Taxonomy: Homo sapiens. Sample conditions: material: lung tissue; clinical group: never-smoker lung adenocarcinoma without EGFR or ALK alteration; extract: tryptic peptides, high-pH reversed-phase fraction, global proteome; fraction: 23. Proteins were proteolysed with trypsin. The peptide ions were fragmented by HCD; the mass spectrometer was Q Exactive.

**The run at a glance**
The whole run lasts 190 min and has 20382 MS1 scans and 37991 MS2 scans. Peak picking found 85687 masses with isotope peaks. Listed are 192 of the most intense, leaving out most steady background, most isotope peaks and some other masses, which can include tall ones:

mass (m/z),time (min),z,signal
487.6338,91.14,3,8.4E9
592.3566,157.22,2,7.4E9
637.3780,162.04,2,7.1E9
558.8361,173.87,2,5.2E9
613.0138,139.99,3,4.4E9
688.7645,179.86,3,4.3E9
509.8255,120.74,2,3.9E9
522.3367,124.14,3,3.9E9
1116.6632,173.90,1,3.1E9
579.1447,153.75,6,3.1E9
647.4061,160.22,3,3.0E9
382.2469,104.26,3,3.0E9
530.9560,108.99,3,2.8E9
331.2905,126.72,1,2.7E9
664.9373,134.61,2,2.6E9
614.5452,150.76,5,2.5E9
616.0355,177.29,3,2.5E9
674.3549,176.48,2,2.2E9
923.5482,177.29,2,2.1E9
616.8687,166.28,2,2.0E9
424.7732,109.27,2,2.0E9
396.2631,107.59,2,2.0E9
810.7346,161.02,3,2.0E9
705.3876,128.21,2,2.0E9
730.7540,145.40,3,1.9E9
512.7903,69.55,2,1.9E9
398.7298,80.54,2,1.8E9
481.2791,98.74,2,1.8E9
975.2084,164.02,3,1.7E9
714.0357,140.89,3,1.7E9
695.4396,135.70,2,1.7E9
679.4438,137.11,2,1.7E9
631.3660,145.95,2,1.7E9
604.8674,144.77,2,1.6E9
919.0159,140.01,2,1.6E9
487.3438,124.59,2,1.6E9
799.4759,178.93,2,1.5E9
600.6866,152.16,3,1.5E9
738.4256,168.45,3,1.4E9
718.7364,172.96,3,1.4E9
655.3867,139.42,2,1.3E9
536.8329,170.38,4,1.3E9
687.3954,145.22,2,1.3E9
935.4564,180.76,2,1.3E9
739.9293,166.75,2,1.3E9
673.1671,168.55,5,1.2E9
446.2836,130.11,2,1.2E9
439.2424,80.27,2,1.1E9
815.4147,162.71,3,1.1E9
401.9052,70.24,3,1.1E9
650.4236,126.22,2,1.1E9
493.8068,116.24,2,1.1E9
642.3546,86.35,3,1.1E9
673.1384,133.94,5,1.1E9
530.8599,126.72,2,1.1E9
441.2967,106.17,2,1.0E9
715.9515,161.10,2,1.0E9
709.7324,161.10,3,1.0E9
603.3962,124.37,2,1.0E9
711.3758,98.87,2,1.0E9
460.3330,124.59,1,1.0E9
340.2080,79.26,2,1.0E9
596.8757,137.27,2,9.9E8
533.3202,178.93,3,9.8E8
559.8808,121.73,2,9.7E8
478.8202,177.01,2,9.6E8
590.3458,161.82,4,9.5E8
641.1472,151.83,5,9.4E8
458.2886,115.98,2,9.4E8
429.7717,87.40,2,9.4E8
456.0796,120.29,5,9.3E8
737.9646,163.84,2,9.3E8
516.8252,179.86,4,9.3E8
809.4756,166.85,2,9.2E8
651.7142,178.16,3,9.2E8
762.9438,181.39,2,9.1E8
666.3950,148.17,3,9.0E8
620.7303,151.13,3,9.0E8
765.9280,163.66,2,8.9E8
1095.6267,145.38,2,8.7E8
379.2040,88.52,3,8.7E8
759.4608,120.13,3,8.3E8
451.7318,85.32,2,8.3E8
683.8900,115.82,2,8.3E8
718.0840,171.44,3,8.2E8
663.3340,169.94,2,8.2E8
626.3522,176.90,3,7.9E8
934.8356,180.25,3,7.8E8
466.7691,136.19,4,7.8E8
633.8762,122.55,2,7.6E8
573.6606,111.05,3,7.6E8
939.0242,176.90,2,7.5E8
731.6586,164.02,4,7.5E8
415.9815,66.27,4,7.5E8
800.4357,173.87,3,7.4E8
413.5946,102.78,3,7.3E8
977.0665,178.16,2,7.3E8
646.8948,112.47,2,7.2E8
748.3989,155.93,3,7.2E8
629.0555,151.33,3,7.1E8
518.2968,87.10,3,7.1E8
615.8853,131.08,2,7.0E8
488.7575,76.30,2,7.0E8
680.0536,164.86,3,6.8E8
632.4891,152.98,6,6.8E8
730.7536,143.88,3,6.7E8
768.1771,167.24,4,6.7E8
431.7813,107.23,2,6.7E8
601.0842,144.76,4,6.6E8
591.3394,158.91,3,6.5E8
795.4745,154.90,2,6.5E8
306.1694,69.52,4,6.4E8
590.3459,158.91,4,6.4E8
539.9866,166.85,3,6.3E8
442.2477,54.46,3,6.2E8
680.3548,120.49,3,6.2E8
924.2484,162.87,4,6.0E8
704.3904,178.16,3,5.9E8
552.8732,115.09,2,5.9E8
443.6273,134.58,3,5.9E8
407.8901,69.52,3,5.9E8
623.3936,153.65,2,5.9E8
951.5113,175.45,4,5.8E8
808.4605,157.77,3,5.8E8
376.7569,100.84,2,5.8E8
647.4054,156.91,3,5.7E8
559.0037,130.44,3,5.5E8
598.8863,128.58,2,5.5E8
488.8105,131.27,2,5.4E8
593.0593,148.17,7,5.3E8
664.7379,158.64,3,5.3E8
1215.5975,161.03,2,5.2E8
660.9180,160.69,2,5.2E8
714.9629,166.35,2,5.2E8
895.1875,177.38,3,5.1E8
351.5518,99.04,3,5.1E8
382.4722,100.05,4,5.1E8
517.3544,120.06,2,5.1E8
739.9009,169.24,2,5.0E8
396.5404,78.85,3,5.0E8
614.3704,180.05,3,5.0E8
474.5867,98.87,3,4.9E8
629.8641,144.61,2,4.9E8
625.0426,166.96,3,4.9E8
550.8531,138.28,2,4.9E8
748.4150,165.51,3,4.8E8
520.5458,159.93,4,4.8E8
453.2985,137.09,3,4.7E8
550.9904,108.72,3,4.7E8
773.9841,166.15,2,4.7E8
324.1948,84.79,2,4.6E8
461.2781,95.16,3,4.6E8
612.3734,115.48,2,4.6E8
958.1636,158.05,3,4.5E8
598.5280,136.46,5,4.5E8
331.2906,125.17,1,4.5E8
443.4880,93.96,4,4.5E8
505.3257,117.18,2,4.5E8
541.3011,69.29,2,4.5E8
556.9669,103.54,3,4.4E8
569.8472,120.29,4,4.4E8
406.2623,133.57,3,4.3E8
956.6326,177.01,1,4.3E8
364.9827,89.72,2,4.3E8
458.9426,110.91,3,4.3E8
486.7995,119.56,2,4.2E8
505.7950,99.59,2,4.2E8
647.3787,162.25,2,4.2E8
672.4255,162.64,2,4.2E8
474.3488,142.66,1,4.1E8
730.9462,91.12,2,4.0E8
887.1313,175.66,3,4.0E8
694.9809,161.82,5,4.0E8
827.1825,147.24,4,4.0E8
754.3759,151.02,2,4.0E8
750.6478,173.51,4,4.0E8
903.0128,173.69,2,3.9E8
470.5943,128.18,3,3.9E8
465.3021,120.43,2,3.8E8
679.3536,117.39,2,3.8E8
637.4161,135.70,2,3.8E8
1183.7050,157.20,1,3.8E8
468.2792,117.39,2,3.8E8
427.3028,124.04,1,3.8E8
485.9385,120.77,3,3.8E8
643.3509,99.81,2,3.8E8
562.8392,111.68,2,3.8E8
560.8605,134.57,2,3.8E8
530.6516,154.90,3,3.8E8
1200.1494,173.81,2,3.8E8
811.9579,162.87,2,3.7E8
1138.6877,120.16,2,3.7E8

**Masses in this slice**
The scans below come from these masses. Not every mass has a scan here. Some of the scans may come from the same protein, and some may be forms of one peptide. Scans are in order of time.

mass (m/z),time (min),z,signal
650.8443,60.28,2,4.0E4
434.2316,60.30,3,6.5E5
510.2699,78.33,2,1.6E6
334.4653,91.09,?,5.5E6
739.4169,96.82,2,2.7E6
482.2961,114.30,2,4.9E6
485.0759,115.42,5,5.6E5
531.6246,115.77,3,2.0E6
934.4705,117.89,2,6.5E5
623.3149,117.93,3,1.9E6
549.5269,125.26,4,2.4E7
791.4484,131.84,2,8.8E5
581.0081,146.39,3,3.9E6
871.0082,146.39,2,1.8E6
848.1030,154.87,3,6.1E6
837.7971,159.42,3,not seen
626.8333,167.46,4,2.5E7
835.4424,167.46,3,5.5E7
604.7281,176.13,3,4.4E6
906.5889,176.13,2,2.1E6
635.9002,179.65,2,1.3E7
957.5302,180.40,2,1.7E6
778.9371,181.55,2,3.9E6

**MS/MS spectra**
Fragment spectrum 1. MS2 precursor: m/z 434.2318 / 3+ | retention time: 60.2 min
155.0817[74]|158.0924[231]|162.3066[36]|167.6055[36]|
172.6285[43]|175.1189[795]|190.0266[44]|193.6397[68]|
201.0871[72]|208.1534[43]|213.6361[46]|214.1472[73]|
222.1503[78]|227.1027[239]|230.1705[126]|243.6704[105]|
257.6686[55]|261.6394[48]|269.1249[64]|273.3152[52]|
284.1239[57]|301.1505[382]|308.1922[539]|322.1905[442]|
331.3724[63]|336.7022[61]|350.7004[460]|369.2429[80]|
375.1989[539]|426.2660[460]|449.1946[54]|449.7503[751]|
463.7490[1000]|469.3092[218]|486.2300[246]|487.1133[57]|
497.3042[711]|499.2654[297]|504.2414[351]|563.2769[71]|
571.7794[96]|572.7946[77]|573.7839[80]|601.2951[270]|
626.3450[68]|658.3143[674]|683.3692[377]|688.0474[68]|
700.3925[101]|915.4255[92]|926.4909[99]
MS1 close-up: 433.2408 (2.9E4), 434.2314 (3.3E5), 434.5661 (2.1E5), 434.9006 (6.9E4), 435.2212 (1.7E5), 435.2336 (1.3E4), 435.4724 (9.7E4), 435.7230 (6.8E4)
Rank 1: (tmt)-RGAEGPEAER
Chance of being right: 99%
Competing matches: none in contention
Annotated peaks:
| m/z | ion |
|---|---|
| 175.1189 | y1 |
| 375.1989 | y3 |
| 504.2414 | y4 |
| 601.2951 | y5 |
| 301.1505 | y5++ |
| 658.3143 | y6 |
| 915.4255 | y9 |
| 193.6397 | b1++ |
| 222.1503 | b2++ |
| 257.6686 | b3++ |
| 322.1905 | b4++ |
| 700.3925 | b5 |
| 350.7004 | b5++ |
| 926.4909 | b7 |
| 463.7490 | b7++ |
| 499.2654 | b8++ |
| 158.0924 | y1-NH3 |
| 486.2300 | y4-H2O |
| 426.2660 | b2-NH3 |
| 213.6361 | b2-NH3++ |
| 497.3042 | b3-NH3 |
| 626.3450 | b4-NH3 |
| 683.3692 | b5-NH3 |
| 155.0817 | int(GP) |
| 201.0871 | int(AE) |
| 227.1027 | int(PE) |
| 284.1239 | int(EGP) |
| 230.1705 | tag ion |

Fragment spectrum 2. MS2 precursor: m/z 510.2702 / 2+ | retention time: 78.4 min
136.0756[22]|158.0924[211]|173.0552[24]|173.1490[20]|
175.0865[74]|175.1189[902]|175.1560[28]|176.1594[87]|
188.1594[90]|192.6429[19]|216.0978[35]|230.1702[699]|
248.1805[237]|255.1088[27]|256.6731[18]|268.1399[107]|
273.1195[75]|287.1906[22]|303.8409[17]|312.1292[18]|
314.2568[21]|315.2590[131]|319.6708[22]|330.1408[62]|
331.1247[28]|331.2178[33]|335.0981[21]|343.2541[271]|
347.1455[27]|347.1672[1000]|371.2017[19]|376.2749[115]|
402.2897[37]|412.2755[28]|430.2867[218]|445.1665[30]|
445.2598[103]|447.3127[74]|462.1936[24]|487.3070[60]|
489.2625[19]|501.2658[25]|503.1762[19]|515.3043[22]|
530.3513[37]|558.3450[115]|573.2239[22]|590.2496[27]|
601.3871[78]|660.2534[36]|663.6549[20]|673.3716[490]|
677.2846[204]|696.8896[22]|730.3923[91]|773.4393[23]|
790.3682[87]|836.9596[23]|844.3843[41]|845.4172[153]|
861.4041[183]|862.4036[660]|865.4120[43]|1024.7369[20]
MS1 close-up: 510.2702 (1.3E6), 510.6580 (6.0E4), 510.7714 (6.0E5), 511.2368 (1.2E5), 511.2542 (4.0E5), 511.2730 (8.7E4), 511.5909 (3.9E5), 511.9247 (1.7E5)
Rank 1: (tmt)-GVTADGDR
Chance of being right: 98%
Competing matches: none in contention
Annotated peaks:
| m/z | ion |
|---|---|
| 175.1189 | y1 |
| 347.1672 | y3 |
| 462.1936 | y4 |
| 287.1906 | b1 |
| 487.3070 | b3 |
| 558.3450 | b4 |
| 673.3716 | b5 |
| 730.3923 | b6 |
| 845.4172 | b7 |
| 158.0924 | y1-NH3 |
| 273.1195 | y2-NH3 |
| 330.1408 | y3-NH3 |
| 445.1665 | y4-NH3 |
| 530.3513 | a4 |
| 501.2658 | precursor-H2O++ |
| 173.0552 | int(DG) |
| 230.1702 | tag ion |

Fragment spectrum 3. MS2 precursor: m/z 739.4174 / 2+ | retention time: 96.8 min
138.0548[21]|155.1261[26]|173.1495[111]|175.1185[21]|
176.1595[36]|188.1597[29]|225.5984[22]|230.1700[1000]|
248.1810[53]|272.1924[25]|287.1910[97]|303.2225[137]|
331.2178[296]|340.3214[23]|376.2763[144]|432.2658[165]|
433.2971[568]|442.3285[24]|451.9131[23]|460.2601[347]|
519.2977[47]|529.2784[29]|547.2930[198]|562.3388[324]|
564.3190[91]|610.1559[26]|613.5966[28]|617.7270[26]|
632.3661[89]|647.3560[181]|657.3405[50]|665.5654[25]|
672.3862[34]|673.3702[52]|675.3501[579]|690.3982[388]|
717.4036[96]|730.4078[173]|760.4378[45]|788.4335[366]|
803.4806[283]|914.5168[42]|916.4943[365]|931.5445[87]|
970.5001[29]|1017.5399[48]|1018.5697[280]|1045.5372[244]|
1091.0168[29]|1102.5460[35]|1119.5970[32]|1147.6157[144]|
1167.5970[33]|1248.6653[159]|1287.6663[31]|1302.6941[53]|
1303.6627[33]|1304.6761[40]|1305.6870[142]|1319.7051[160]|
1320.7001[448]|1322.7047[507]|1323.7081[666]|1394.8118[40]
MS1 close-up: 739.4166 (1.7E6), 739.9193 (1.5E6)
Rank 1: (tmt)-TESQLQEGK(tmt)
Chance of being right: 99%
Competing matches: none in contention
Annotated peaks:
| m/z | ion |
|---|---|
| 376.2763 | y1 |
| 433.2971 | y2 |
| 562.3388 | y3 |
| 690.3982 | y4 |
| 803.4806 | y5 |
| 931.5445 | y6 |
| 1018.5697 | y7 |
| 1147.6157 | y8 |
| 331.2178 | b1 |
| 460.2601 | b2 |
| 547.2930 | b3 |
| 675.3501 | b4 |
| 788.4335 | b5 |
| 916.4943 | b6 |
| 1045.5372 | b7 |
| 672.3862 | y4-H2O |
| 673.3702 | y4-NH3 |
| 914.5168 | y6-NH3 |
| 529.2784 | b3-H2O |
| 657.3405 | b4-H2O |
| 303.2225 | a1 |
| 432.2658 | a2 |
| 519.2977 | a3 |
| 647.3560 | a4 |
| 760.4378 | a5 |
| 1017.5399 | a7 |
| 730.4078 | precursor-H2O++ |
| 230.1700 | tag ion |

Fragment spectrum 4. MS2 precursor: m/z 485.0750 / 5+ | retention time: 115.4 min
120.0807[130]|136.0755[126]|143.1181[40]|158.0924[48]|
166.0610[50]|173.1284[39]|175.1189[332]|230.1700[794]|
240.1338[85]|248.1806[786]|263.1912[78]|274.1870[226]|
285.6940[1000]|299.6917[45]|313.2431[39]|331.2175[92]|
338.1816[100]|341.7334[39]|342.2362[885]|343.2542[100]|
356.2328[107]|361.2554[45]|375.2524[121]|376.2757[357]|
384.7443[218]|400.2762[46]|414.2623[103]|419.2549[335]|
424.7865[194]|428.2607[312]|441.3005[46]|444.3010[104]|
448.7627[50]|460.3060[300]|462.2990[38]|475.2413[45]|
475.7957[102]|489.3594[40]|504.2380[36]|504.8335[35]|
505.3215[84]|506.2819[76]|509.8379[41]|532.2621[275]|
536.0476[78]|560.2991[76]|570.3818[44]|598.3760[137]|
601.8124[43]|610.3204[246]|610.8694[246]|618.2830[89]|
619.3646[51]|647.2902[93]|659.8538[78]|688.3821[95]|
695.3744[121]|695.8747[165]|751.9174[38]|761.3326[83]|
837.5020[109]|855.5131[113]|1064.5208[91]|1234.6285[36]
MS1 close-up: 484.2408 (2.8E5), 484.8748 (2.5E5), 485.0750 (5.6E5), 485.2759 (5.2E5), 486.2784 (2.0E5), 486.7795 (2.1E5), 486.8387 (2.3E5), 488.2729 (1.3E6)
Rank 1: (tmt)-TLM(ox)ALGSLAVTK(tmt)NDGHYR
Chance of being right: 90%
Competing matches: none in contention
Annotated peaks:
| m/z | ion |
|---|---|
| 175.1189 | y1 |
| 338.1816 | y2 |
| 475.2413 | y3 |
| 532.2621 | y4 |
| 647.2902 | y5 |
| 761.3326 | y6 |
| 610.3204 | y8++ |
| 659.8538 | y9++ |
| 695.3744 | y10++ |
| 751.9174 | y11++ |
| 331.2175 | b1 |
| 444.3010 | b2 |
| 158.0924 | y1-NH3 |
| 601.8124 | y8-NH3++ |
| 598.3760 | b4-CH4SO |
| 855.5131 | b7-CH4SO |
| 136.0755 | Y immonium |
| 230.1700 | tag ion |
| 695.8747 | y10++ isotope |

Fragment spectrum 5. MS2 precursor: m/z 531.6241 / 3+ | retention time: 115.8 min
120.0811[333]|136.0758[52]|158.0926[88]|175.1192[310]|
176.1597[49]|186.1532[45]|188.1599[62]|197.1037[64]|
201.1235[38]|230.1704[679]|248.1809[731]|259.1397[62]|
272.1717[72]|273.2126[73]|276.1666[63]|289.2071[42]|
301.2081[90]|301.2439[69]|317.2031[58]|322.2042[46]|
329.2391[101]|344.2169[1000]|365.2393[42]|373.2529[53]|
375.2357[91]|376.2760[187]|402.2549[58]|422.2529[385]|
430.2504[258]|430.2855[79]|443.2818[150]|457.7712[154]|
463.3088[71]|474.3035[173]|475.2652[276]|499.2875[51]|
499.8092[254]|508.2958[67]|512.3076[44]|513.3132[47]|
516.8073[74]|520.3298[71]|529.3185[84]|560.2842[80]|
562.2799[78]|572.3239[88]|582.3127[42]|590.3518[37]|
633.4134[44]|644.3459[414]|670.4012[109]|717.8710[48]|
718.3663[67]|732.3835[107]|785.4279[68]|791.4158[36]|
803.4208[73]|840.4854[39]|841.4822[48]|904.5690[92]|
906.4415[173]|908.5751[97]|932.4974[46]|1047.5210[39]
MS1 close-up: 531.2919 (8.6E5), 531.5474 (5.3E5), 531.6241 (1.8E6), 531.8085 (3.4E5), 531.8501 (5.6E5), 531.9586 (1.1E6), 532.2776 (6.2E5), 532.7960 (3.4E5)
Rank 1: (tmt)-AEVDFDGRVVTR
Chance of being right: 99%
Competing matches: none in contention
Annotated peaks:
| m/z | ion |
|---|---|
| 175.1192 | y1 |
| 276.1666 | y2 |
| 375.2357 | y3 |
| 474.3035 | y4 |
| 344.2169 | y6++ |
| 475.2652 | y8++ |
| 582.3127 | y10++ |
| 301.2081 | b1 |
| 430.2504 | b2 |
| 529.3185 | b3 |
| 644.3459 | b4 |
| 791.4158 | b5 |
| 906.4415 | b6 |
| 560.2842 | b8++ |
| 158.0926 | y1-NH3 |
| 259.1397 | y2-NH3 |
| 670.4012 | y6-NH3 |
| 785.4279 | y7-NH3 |
| 932.4974 | y8-NH3 |
| 1047.5210 | y9-NH3 |
| 273.2126 | a1 |
| 402.2549 | a2 |
| 201.1235 | int(VT) |
| 120.0811 | F immonium |
| 230.1704 | tag ion |

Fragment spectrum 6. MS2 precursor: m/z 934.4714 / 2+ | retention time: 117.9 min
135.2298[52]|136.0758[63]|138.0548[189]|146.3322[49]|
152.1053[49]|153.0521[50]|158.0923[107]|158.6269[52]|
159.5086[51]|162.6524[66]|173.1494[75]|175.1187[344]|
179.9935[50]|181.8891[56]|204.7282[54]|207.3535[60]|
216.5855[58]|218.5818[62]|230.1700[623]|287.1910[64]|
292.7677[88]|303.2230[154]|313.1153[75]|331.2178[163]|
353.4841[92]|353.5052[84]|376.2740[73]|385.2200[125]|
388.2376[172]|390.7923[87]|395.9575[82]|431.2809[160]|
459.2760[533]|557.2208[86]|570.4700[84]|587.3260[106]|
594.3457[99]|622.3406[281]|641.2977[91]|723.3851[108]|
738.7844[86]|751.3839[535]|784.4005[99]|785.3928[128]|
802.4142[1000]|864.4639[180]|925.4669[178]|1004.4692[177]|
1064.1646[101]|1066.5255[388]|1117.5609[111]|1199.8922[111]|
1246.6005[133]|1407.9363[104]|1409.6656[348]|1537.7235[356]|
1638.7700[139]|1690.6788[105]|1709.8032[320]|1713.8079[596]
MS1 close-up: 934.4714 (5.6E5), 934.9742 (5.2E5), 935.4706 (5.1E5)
Rank 1: (tmt)-TGAYEISDQSGGAGGLR
Chance of being right: 99%
Competing matches: none in contention
Annotated peaks:
| m/z | ion |
|---|---|
| 175.1187 | y1 |
| 587.3260 | y7 |
| 802.4142 | y9 |
| 1004.4692 | y11 |
| 1117.5609 | y12 |
| 1246.6005 | y13 |
| 1409.6656 | y14 |
| 1537.7235 | y16 |
| 331.2178 | b1 |
| 388.2376 | b2 |
| 459.2760 | b3 |
| 622.3406 | b4 |
| 751.3839 | b5 |
| 864.4639 | b6 |
| 1066.5255 | b8 |
| 158.0923 | y1-NH3 |
| 385.2200 | y4-NH3 |
| 784.4005 | y9-H2O |
| 785.3928 | y9-NH3 |
| 303.2230 | a1 |
| 431.2809 | a3 |
| 594.3457 | a4 |
| 723.3851 | a5 |
| 925.4669 | precursor-H2O++ |
| 136.0758 | Y immonium |
| 230.1700 | tag ion |

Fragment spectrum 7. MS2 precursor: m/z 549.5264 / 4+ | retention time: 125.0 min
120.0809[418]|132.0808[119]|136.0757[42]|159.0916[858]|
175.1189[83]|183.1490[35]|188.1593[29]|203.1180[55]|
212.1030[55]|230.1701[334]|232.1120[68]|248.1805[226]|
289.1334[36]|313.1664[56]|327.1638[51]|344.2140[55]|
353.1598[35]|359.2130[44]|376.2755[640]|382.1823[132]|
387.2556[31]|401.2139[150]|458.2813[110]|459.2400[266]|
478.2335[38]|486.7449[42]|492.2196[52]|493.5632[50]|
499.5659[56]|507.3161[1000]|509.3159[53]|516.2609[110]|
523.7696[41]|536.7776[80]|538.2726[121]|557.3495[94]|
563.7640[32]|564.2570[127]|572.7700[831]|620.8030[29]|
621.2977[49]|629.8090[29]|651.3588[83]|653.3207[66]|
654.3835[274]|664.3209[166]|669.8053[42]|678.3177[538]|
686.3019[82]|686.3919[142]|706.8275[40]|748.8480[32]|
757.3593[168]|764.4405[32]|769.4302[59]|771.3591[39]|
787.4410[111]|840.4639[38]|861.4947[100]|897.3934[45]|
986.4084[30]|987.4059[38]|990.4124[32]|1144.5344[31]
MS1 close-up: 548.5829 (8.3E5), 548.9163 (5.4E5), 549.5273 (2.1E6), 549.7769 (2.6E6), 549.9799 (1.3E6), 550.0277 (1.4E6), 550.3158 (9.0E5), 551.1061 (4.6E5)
Rank 1: (tmt)-NDGHYRGDPNWFMK(tmt)
Chance of being right: 99%
Competing matches: none in contention
Annotated peaks:
| m/z | ion |
|---|---|
| 376.2755 | y1 |
| 507.3161 | y2 |
| 654.3835 | y3 |
| 840.4639 | y4 |
| 344.2140 | b1 |
| 459.2400 | b2 |
| 516.2609 | b3 |
| 653.3207 | b4 |
| 327.1638 | b4++ |
| 486.7449 | b6++ |
| 1144.5344 | b8 |
| 572.7700 | b8++ |
| 382.1823 | b8+++ |
| 621.2977 | b9++ |
| 678.3177 | b10++ |
| 771.3591 | b11++ |
| 478.2335 | b6-NH3++ |
| 563.7640 | b8-H2O++ |
| 564.2570 | b8-NH3++ |
| 669.8053 | b10-NH3++ |
| 212.1030 | int(PN) |
| 492.2196 | int(YRGD) |
| 120.0809 | F immonium |
| 136.0757 | Y immonium |
| 159.0916 | W immonium |
| 230.1701 | tag ion |
Probable co-eluting peptide: (tmt)-EVVETPLLHPER, charge 3, m/z 549.98; its peaks: y1 175.1189, y3 401.2139, b2 458.2813, y4 538.2726, b3 557.3495, y5 651.3588, b4 686.3919, y6 764.4405, b5 787.4410, y7 861.4947

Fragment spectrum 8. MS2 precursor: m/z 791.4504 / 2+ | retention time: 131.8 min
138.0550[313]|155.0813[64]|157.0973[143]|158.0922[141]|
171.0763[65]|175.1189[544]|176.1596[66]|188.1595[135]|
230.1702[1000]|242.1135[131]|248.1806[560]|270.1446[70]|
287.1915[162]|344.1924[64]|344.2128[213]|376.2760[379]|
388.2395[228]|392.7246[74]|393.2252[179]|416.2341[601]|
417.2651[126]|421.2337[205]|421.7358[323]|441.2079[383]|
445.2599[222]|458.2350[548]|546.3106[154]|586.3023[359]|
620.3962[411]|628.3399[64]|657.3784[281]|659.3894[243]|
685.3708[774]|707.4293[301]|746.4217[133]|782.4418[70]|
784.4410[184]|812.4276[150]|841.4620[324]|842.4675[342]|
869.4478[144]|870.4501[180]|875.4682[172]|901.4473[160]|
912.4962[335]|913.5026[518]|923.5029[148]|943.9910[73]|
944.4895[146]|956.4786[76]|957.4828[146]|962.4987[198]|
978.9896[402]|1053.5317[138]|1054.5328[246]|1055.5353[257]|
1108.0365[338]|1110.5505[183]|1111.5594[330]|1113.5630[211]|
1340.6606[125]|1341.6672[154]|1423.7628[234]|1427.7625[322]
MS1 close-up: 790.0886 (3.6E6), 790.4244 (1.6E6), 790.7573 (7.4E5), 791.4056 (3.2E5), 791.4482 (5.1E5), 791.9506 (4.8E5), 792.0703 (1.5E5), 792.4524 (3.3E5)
Rank 1: (tmt)-NTTLSESPFK(tmt)
Chance of being right: 99%
Competing matches: none in contention
Annotated peaks:
| m/z | ion |
|---|---|
| 376.2760 | y1 |
| 620.3962 | y3 |
| 707.4293 | y4 |
| 923.5029 | y6 |
| 344.2128 | b1 |
| 445.2599 | b2 |
| 546.3106 | b3 |
| 659.3894 | b4 |
| 746.4217 | b5 |
| 875.4682 | b6 |
| 962.4987 | b7 |
| 944.4895 | b7-H2O |
| 417.2651 | a2 |
| 782.4418 | precursor-H2O++ |
| 230.1702 | tag ion |

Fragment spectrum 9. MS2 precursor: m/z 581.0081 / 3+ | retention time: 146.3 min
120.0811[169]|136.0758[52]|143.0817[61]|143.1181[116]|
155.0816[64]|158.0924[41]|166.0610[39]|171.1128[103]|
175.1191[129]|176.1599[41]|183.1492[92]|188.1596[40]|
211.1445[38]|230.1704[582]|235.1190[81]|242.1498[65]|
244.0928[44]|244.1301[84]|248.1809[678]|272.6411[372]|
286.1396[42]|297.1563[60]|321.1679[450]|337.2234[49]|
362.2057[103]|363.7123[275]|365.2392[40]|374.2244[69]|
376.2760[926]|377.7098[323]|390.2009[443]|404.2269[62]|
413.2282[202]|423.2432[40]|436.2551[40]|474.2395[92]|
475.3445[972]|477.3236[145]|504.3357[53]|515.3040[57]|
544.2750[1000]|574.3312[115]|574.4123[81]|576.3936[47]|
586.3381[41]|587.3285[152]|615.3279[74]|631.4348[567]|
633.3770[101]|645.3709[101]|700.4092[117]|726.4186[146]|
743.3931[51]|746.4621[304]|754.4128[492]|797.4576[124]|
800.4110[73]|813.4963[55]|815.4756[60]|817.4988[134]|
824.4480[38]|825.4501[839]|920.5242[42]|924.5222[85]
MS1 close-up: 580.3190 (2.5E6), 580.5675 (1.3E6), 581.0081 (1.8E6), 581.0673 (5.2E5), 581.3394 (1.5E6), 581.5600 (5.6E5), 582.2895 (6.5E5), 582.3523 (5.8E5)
Rank 1: (tmt)-C(cam)PGPLAVAN(deam)GVVK(tmt)
Chance of being right: 99%
Competing matches: none in contention
Annotated peaks:
| m/z | ion |
|---|---|
| 376.2760 | y1 |
| 475.3445 | y2 |
| 574.4123 | y3 |
| 631.4348 | y4 |
| 746.4621 | y5 |
| 817.4988 | y6 |
| 390.2009 | b1 |
| 544.2750 | b3 |
| 754.4128 | b5 |
| 825.4501 | b6 |
| 924.5222 | b7 |
| 362.2057 | a1 |
| 726.4186 | a5 |
| 797.4576 | a6 |
| 143.1181 | int(AV-CO) |
| 155.0816 | int(PG) |
| 171.1128 | int(AV) |
| 183.1492 | int(PL-CO) |
| 211.1445 | int(PL) |
| 242.1498 | int(AVA) |
| 244.0928 | int(AN(deam)G) |
| 286.1396 | int(VAN(deam)) |
| 436.2551 | int(PGPLA) |
| 230.1704 | tag ion |

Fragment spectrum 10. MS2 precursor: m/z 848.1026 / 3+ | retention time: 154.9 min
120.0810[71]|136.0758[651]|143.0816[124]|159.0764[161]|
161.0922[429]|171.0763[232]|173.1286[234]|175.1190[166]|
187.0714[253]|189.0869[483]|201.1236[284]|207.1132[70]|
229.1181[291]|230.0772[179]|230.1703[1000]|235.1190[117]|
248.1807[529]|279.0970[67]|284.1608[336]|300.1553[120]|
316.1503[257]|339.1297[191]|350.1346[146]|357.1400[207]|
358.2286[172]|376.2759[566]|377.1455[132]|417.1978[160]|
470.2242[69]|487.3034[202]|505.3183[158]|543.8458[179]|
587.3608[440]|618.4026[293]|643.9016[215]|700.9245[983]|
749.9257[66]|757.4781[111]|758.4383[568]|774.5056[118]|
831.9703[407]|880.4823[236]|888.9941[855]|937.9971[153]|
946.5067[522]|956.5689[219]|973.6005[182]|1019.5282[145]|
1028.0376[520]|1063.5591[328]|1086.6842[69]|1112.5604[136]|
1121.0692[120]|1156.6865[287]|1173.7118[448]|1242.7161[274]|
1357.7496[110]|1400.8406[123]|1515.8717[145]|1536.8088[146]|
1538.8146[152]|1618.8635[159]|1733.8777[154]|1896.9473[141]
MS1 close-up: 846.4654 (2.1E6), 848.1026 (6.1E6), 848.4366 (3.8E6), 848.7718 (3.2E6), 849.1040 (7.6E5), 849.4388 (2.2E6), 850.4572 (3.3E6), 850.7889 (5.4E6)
Rank 1: TSIDAYDNFDNISLAQRLEK(tmt)
Chance of being right: 99%
Competing matches: none in contention
Annotated peaks:
| m/z | ion |
|---|---|
| 376.2759 | y1 |
| 505.3183 | y2 |
| 618.4026 | y3 |
| 774.5056 | y4 |
| 973.6005 | y6 |
| 487.3034 | y6++ |
| 1086.6842 | y7 |
| 543.8458 | y7++ |
| 1173.7118 | y8 |
| 587.3608 | y8++ |
| 643.9016 | y9++ |
| 1400.8406 | y10 |
| 700.9245 | y10++ |
| 1515.8717 | y11 |
| 758.4383 | y11++ |
| 831.9703 | y12++ |
| 888.9941 | y13++ |
| 946.5067 | y14++ |
| 1028.0376 | y15++ |
| 1063.5591 | y16++ |
| 1121.0692 | y17++ |
| 189.0869 | b2 |
| 417.1978 | b4 |
| 757.4781 | y4-NH3 |
| 956.5689 | y6-NH3 |
| 1156.6865 | y8-NH3 |
| 749.9257 | y11-NH3++ |
| 880.4823 | y13-NH3++ |
| 937.9971 | y14-NH3++ |
| 1019.5282 | y15-NH3++ |
| 1112.5604 | y17-NH3++ |
| 171.0763 | b2-H2O |
| 284.1608 | b3-H2O |
| 470.2242 | b5-H2O |
| 161.0922 | a2 |
| 159.0764 | int(DA-CO) |
| 173.1286 | int(SI-CO) |
| 187.0714 | int(DA) |
| 201.1236 | int(SI) |
| 229.1181 | int(ID) |
| 230.0772 | int(DN) |
| 279.0970 | int(YD) |
| 300.1553 | int(IDA) |
| 316.1503 | int(SID) |
| 350.1346 | int(DAY) |
| 377.1455 | int(DNF) |
| 120.0810 | F immonium |
| 136.0758 | Y immonium |
| 230.1703 | tag ion |

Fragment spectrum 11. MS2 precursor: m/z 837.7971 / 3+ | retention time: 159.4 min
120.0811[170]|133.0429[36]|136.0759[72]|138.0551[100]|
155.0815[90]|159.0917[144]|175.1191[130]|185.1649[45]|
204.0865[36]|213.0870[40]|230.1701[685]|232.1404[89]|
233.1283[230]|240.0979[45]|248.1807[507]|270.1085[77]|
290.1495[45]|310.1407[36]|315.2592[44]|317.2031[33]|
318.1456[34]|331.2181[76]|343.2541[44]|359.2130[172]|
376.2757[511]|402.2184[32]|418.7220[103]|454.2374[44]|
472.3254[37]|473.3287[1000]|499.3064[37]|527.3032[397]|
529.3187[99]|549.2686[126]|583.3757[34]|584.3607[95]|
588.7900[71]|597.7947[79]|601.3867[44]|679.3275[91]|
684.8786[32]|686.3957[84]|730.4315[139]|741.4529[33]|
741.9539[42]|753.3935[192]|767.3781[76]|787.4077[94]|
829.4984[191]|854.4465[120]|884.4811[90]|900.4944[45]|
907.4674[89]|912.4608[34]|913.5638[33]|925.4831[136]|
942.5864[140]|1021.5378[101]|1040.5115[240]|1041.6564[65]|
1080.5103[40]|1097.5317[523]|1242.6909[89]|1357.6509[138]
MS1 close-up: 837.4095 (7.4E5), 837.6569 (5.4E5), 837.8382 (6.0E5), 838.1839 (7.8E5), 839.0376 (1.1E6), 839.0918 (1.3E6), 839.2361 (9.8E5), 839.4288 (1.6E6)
Rank 1: (tmt)-EPAPETADGPYLVIVEQPK(tmt)
Chance of being right: 99%
Competing matches: none in contention
Annotated peaks:
| m/z | ion |
|---|---|
| 376.2757 | y1 |
| 473.3287 | y2 |
| 601.3867 | y3 |
| 730.4315 | y4 |
| 829.4984 | y5 |
| 942.5864 | y6 |
| 1041.6564 | y7 |
| 359.2130 | b1 |
| 527.3032 | b3 |
| 753.3935 | b5 |
| 854.4465 | b6 |
| 925.4831 | b7 |
| 1040.5115 | b8 |
| 1097.5317 | b9 |
| 1357.6509 | b11 |
| 583.3757 | y3-H2O |
| 584.3607 | y3-NH3 |
| 907.4674 | b7-H2O |
| 331.2181 | a1 |
| 499.3064 | a3 |
| 155.0815 | int(GP) |
| 270.1085 | int(DGP) |
| 318.1456 | int(GPY) |
| 136.0759 | Y immonium |
| 230.1701 | tag ion |

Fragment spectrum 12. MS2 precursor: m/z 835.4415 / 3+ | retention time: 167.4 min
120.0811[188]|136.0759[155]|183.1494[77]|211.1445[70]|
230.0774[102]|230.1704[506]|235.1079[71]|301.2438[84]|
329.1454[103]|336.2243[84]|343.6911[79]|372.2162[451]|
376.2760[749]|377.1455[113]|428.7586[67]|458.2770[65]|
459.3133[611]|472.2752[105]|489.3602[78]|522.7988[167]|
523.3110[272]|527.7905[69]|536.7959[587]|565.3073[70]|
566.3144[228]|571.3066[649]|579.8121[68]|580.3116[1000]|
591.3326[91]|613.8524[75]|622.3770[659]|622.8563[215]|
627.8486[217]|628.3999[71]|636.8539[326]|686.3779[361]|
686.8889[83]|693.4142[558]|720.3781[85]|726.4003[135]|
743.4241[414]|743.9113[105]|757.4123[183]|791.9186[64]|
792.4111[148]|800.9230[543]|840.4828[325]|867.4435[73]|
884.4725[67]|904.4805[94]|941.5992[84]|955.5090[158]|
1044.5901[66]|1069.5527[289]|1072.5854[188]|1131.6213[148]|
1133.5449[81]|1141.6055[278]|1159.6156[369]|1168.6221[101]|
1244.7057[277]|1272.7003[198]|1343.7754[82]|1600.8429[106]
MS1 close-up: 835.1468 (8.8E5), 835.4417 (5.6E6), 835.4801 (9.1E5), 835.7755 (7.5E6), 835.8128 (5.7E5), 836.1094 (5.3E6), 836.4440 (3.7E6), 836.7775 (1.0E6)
Rank 1: (tmt)-RLEDLSESIVNDFAYM(ox)K(tmt)
Chance of being right: 99%
Competing matches: none in contention
Annotated peaks:
| m/z | ion |
|---|---|
| 376.2760 | y1 |
| 523.3110 | y2 |
| 686.3779 | y3 |
| 343.6911 | y3++ |
| 757.4123 | y4 |
| 904.4805 | y5 |
| 1133.5449 | y7 |
| 628.3999 | b3 |
| 743.4241 | b4 |
| 372.2162 | b4++ |
| 428.7586 | b5++ |
| 472.2752 | b6++ |
| 1072.5854 | b7 |
| 536.7959 | b7++ |
| 1159.6156 | b8 |
| 580.3116 | b8++ |
| 1272.7003 | b9 |
| 636.8539 | b9++ |
| 1600.8429 | b12 |
| 800.9230 | b12++ |
| 459.3133 | y2-CH4SO |
| 622.3770 | y3-CH4SO |
| 693.4142 | y4-CH4SO |
| 840.4828 | y5-CH4SO |
| 955.5090 | y6-CH4SO |
| 1069.5527 | y7-CH4SO |
| 1168.6221 | y8-CH4SO |
| 726.4003 | b4-NH3 |
| 527.7905 | b7-H2O++ |
| 1141.6055 | b8-H2O |
| 571.3066 | b8-H2O++ |
| 627.8486 | b9-H2O++ |
| 791.9186 | b12-H2O++ |
| 792.4111 | b12-NH3++ |
| 1044.5901 | a7 |
| 1131.6213 | a8 |
| 1244.7057 | a9 |
| 230.0774 | int(ND) |
| 235.1079 | int(AY) |
| 329.1454 | int(VND) |
| 377.1455 | int(NDF) |
| 120.0811 | F immonium |
| 136.0759 | Y immonium |
| 230.1704 | tag ion |

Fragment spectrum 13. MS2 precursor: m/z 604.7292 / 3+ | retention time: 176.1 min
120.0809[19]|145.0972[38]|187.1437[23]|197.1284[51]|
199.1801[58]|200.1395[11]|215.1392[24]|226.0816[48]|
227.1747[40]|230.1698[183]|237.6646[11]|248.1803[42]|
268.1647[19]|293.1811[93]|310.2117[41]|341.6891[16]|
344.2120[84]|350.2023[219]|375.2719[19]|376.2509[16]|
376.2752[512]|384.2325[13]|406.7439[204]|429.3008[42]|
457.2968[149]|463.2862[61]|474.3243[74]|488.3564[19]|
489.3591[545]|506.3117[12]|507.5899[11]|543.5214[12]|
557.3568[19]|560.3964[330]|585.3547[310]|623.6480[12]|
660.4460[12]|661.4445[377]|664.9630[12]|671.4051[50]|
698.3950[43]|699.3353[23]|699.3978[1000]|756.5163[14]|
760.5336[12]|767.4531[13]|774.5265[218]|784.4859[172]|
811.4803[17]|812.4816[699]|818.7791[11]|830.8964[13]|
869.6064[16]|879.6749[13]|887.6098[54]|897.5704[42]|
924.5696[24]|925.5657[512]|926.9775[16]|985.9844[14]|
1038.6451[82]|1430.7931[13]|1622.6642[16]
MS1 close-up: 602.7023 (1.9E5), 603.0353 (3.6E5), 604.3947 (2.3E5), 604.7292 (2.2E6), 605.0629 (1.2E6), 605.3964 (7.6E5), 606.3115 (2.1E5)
Rank 1: (tmt)-NLQNLLILTAIK(tmt)
Chance of being right: 99%
Competing matches: none in contention
Annotated peaks:
| m/z | ion |
|---|---|
| 376.2752 | y1 |
| 489.3591 | y2 |
| 560.3964 | y3 |
| 661.4445 | y4 |
| 774.5265 | y5 |
| 887.6098 | y6 |
| 344.2120 | b1 |
| 457.2968 | b2 |
| 585.3547 | b3 |
| 699.3978 | b4 |
| 812.4816 | b5 |
| 925.5657 | b6 |
| 1038.6451 | b7 |
| 756.5163 | y5-H2O |
| 869.6064 | y6-H2O |
| 429.3008 | a2 |
| 557.3568 | a3 |
| 671.4051 | a4 |
| 784.4859 | a5 |
| 897.5704 | a6 |
| 187.1437 | int(LT-CO) |
| 197.1284 | int(LT-H2O) |
| 199.1801 | int(LL-CO) |
| 215.1392 | int(LT) |
| 227.1747 | int(LL) |
| 230.1698 | tag ion |

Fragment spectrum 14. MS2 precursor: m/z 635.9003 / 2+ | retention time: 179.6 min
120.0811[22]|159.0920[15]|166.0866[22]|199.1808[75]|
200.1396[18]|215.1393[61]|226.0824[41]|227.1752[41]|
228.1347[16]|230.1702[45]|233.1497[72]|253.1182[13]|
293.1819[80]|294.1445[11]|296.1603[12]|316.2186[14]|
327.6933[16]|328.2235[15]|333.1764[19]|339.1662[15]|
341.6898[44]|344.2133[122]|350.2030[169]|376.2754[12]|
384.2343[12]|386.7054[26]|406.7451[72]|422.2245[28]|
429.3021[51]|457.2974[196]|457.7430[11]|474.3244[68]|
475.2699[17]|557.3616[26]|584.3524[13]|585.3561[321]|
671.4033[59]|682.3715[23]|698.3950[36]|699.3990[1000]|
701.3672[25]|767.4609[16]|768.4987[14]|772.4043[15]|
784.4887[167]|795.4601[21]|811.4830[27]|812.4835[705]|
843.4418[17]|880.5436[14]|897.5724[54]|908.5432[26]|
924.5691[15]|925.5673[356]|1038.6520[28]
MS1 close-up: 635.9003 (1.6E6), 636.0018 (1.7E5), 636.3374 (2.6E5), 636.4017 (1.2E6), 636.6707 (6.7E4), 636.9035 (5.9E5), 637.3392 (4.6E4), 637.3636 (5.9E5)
Compared with scan 13, the neutral mass is about 541.38 Da lighter. Recurring here: that scan's b1, b2, b3, b4, b5, b6 and b7. Moved by the same mass: that scan's y5 to 233.1497 (y2 here).
Rank 1: (tmt)-NLQNLLILT
Chance of being right: 99%
Competing matches: none in contention
Annotated peaks:
| m/z | ion |
|---|---|
| 233.1497 | y2 |
| 344.2133 | b1 |
| 457.2974 | b2 |
| 585.3561 | b3 |
| 699.3990 | b4 |
| 812.4835 | b5 |
| 925.5673 | b6 |
| 1038.6520 | b7 |
| 215.1393 | y2-H2O |
| 328.2235 | y3-H2O |
| 682.3715 | b4-NH3 |
| 795.4601 | b5-NH3 |
| 908.5432 | b6-NH3 |
| 316.2186 | a1 |
| 429.3021 | a2 |
| 557.3616 | a3 |
| 671.4033 | a4 |
| 784.4887 | a5 |
| 897.5724 | a6 |
| 199.1808 | int(LL-CO) |
| 200.1396 | int(NL-CO) |
| 227.1752 | int(LL) |
| 228.1347 | int(NL) |
| 230.1702 | tag ion |

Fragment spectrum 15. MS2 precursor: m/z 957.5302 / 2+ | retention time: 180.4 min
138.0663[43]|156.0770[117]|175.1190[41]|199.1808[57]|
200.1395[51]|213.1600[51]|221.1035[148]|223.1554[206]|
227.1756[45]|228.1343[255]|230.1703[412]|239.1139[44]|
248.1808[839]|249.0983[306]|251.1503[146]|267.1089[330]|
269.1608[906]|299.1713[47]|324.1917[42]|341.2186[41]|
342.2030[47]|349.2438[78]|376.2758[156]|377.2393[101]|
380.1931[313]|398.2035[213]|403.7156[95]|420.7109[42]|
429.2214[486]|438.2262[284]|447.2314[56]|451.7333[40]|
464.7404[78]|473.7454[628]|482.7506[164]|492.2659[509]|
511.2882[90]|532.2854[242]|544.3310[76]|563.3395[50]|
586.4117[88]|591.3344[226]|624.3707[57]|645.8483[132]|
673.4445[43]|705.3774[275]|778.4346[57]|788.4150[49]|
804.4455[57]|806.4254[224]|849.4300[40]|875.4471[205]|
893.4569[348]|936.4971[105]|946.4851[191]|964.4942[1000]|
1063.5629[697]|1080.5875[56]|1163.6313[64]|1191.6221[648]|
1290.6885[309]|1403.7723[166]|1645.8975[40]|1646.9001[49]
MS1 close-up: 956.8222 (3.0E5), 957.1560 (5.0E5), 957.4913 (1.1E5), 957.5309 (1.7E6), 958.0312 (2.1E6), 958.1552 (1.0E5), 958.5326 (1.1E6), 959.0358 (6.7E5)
Rank 1: (tmt)-FDVNTSAVQVLIEHI
Chance of being right: 99%
Competing matches: none in contention
Annotated peaks:
| m/z | ion |
|---|---|
| 269.1608 | y2 |
| 398.2035 | y3 |
| 511.2882 | y4 |
| 624.3707 | y5 |
| 377.2393 | b1 |
| 492.2659 | b2 |
| 591.3344 | b3 |
| 705.3774 | b4 |
| 806.4254 | b5 |
| 893.4569 | b6 |
| 964.4942 | b7 |
| 1063.5629 | b8 |
| 1191.6221 | b9 |
| 1290.6885 | b10 |
| 1403.7723 | b11 |
| 1645.8975 | b13 |
| 251.1503 | y2-H2O |
| 380.1931 | y3-H2O |
| 788.4150 | b5-H2O |
| 875.4471 | b6-H2O |
| 946.4851 | b7-H2O |
| 349.2438 | a1 |
| 563.3395 | a3 |
| 778.4346 | a5 |
| 936.4971 | a7 |
| 1163.6313 | a9 |
| 199.1808 | int(LI-CO) |
| 200.1395 | int(VQ-CO) |
| 213.1600 | int(VL) |
| 227.1756 | int(LI) |
| 228.1343 | int(VQ) |
| 239.1139 | int(EH-CO) |
| 249.0983 | int(EH-H2O) |
| 267.1089 | int(EH) |
| 299.1713 | int(AVQ) |
| 341.2186 | int(QVL) |
| 230.1703 | tag ion |
| 1646.9001 | b13 isotope |

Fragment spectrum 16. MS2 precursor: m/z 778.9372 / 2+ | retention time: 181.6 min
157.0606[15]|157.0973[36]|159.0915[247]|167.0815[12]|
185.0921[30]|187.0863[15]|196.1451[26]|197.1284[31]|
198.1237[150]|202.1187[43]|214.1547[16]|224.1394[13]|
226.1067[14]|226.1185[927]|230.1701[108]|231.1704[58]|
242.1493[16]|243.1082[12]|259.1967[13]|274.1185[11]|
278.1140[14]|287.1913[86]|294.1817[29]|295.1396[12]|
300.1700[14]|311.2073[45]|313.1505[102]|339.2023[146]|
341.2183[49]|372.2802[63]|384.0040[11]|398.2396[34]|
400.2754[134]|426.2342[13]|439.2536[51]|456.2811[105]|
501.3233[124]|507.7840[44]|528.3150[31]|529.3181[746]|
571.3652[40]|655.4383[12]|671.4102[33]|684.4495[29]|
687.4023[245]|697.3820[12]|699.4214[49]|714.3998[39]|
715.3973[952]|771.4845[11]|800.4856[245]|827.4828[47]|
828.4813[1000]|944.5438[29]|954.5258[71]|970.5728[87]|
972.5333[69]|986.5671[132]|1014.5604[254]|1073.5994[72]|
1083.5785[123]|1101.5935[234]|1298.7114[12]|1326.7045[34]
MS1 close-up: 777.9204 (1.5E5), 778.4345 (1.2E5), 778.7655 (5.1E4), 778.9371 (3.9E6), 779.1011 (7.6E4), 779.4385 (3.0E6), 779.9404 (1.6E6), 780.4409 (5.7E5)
Rank 1: (tmt)-GLEWLWSPQIV
Chance of being right: 99%
Competing matches: none in contention
Annotated peaks:
| m/z | ion |
|---|---|
| 231.1704 | y2 |
| 456.2811 | y4 |
| 287.1913 | b1 |
| 400.2754 | b2 |
| 529.3181 | b3 |
| 715.3973 | b4 |
| 828.4813 | b5 |
| 1014.5604 | b6 |
| 1101.5935 | b7 |
| 1326.7045 | b9 |
| 341.2183 | y3-H2O |
| 439.2536 | y4-NH3 |
| 697.3820 | b4-H2O |
| 1083.5785 | b7-H2O |
| 259.1967 | a1 |
| 372.2802 | a2 |
| 501.3233 | a3 |
| 687.4023 | a4 |
| 800.4856 | a5 |
| 986.5671 | a6 |
| 1073.5994 | a7 |
| 1298.7114 | a9 |
| 157.0973 | int(SP-CO) |
| 167.0815 | int(SP-H2O) |
| 185.0921 | int(SP) |
| 198.1237 | int(PQ-CO) |
| 214.1547 | int(QI-CO) |
| 226.1185 | int(PQ) |
| 242.1493 | int(QI) |
| 274.1185 | int(WS) |
| 295.1396 | int(SPQ-H2O) |
| 300.1700 | int(WL) |
| 313.1505 | int(SPQ) |
| 339.2023 | int(PQI) |
| 426.2342 | int(SPQI) |
| 159.0915 | W immonium |
| 230.1701 | tag ion |

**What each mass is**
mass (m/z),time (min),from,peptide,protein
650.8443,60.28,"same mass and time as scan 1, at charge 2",(tmt)-RGAEGPEAER,PKP3
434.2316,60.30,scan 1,(tmt)-RGAEGPEAER,PKP3
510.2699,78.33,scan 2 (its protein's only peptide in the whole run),(tmt)-GVTADGDR,FAM223A (or a close relative) (rests on one peptide)
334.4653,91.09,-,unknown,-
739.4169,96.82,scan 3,(tmt)-TESQLQEGK(tmt),TAGLN
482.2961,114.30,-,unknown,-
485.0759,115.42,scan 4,(tmt)-TLM(ox)ALGSLAVTK(tmt)NDGHYR,TAGLN
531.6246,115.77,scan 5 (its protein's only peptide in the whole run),(tmt)-AEVDFDGRVVTR,SLC30A9 (rests on one peptide)
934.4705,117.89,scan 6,(tmt)-TGAYEISDQSGGAGGLR,TMED10
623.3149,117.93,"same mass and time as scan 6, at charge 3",(tmt)-TGAYEISDQSGGAGGLR,TMED10
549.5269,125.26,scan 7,(tmt)-NDGHYRGDPNWFMK(tmt),TAGLN
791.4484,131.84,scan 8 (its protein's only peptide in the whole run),(tmt)-NTTLSESPFK(tmt),PPA1 (rests on one peptide)
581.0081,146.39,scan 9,(tmt)-C(cam)PGPLAVAN(deam)GVVK(tmt),SEC23IP
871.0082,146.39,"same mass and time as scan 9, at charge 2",(tmt)-C(cam)PGPLAVAN(deam)GVVK(tmt),SEC23IP
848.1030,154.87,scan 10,TSIDAYDNFDNISLAQRLEK(tmt),CLTC
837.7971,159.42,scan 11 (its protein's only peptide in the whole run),(tmt)-EPAPETADGPYLVIVEQPK(tmt),NFKB2 (rests on one peptide)
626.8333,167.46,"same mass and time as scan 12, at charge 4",(tmt)-RLEDLSESIVNDFAYM(ox)K(tmt),TMED10
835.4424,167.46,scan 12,(tmt)-RLEDLSESIVNDFAYM(ox)K(tmt),TMED10
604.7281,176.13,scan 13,(tmt)-NLQNLLILTAIK(tmt),CLTC (or a close relative)
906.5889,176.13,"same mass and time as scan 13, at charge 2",(tmt)-NLQNLLILTAIK(tmt),CLTC (or a close relative)
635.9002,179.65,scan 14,(tmt)-NLQNLLILT,CLTC (or a close relative)
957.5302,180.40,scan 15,(tmt)-FDVNTSAVQVLIEHI,CLTC
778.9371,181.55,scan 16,(tmt)-GLEWLWSPQIV,PKP3

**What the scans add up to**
- Scans 1 and 16: 2 peptides of Plakophilin-3 (PKP3, Q9Y446). These scans cover residues 31-40 and 598-608 of its 797 residues.
- Scans 3, 4 and 7: 3 peptides of Transgelin (TAGLN, Q01995). These scans cover residues 129-154 and 164-172 of its 201 residues.
- Scans 6 and 12: 2 peptides of Transmembrane emp24 domain-containing protein 10 (TMED10, P49755). These scans cover residues 55-71 and 153-169 of its 219 residues.
- Scans 10, 13, 14 and 15: 4 peptides of Clathrin heavy chain 1 (CLTC, Q00610). These scans cover residues 1023-1034, 1075-1089 and 1482-1501 of its 1675 residues. 2 of the peptides could also come from a close relative.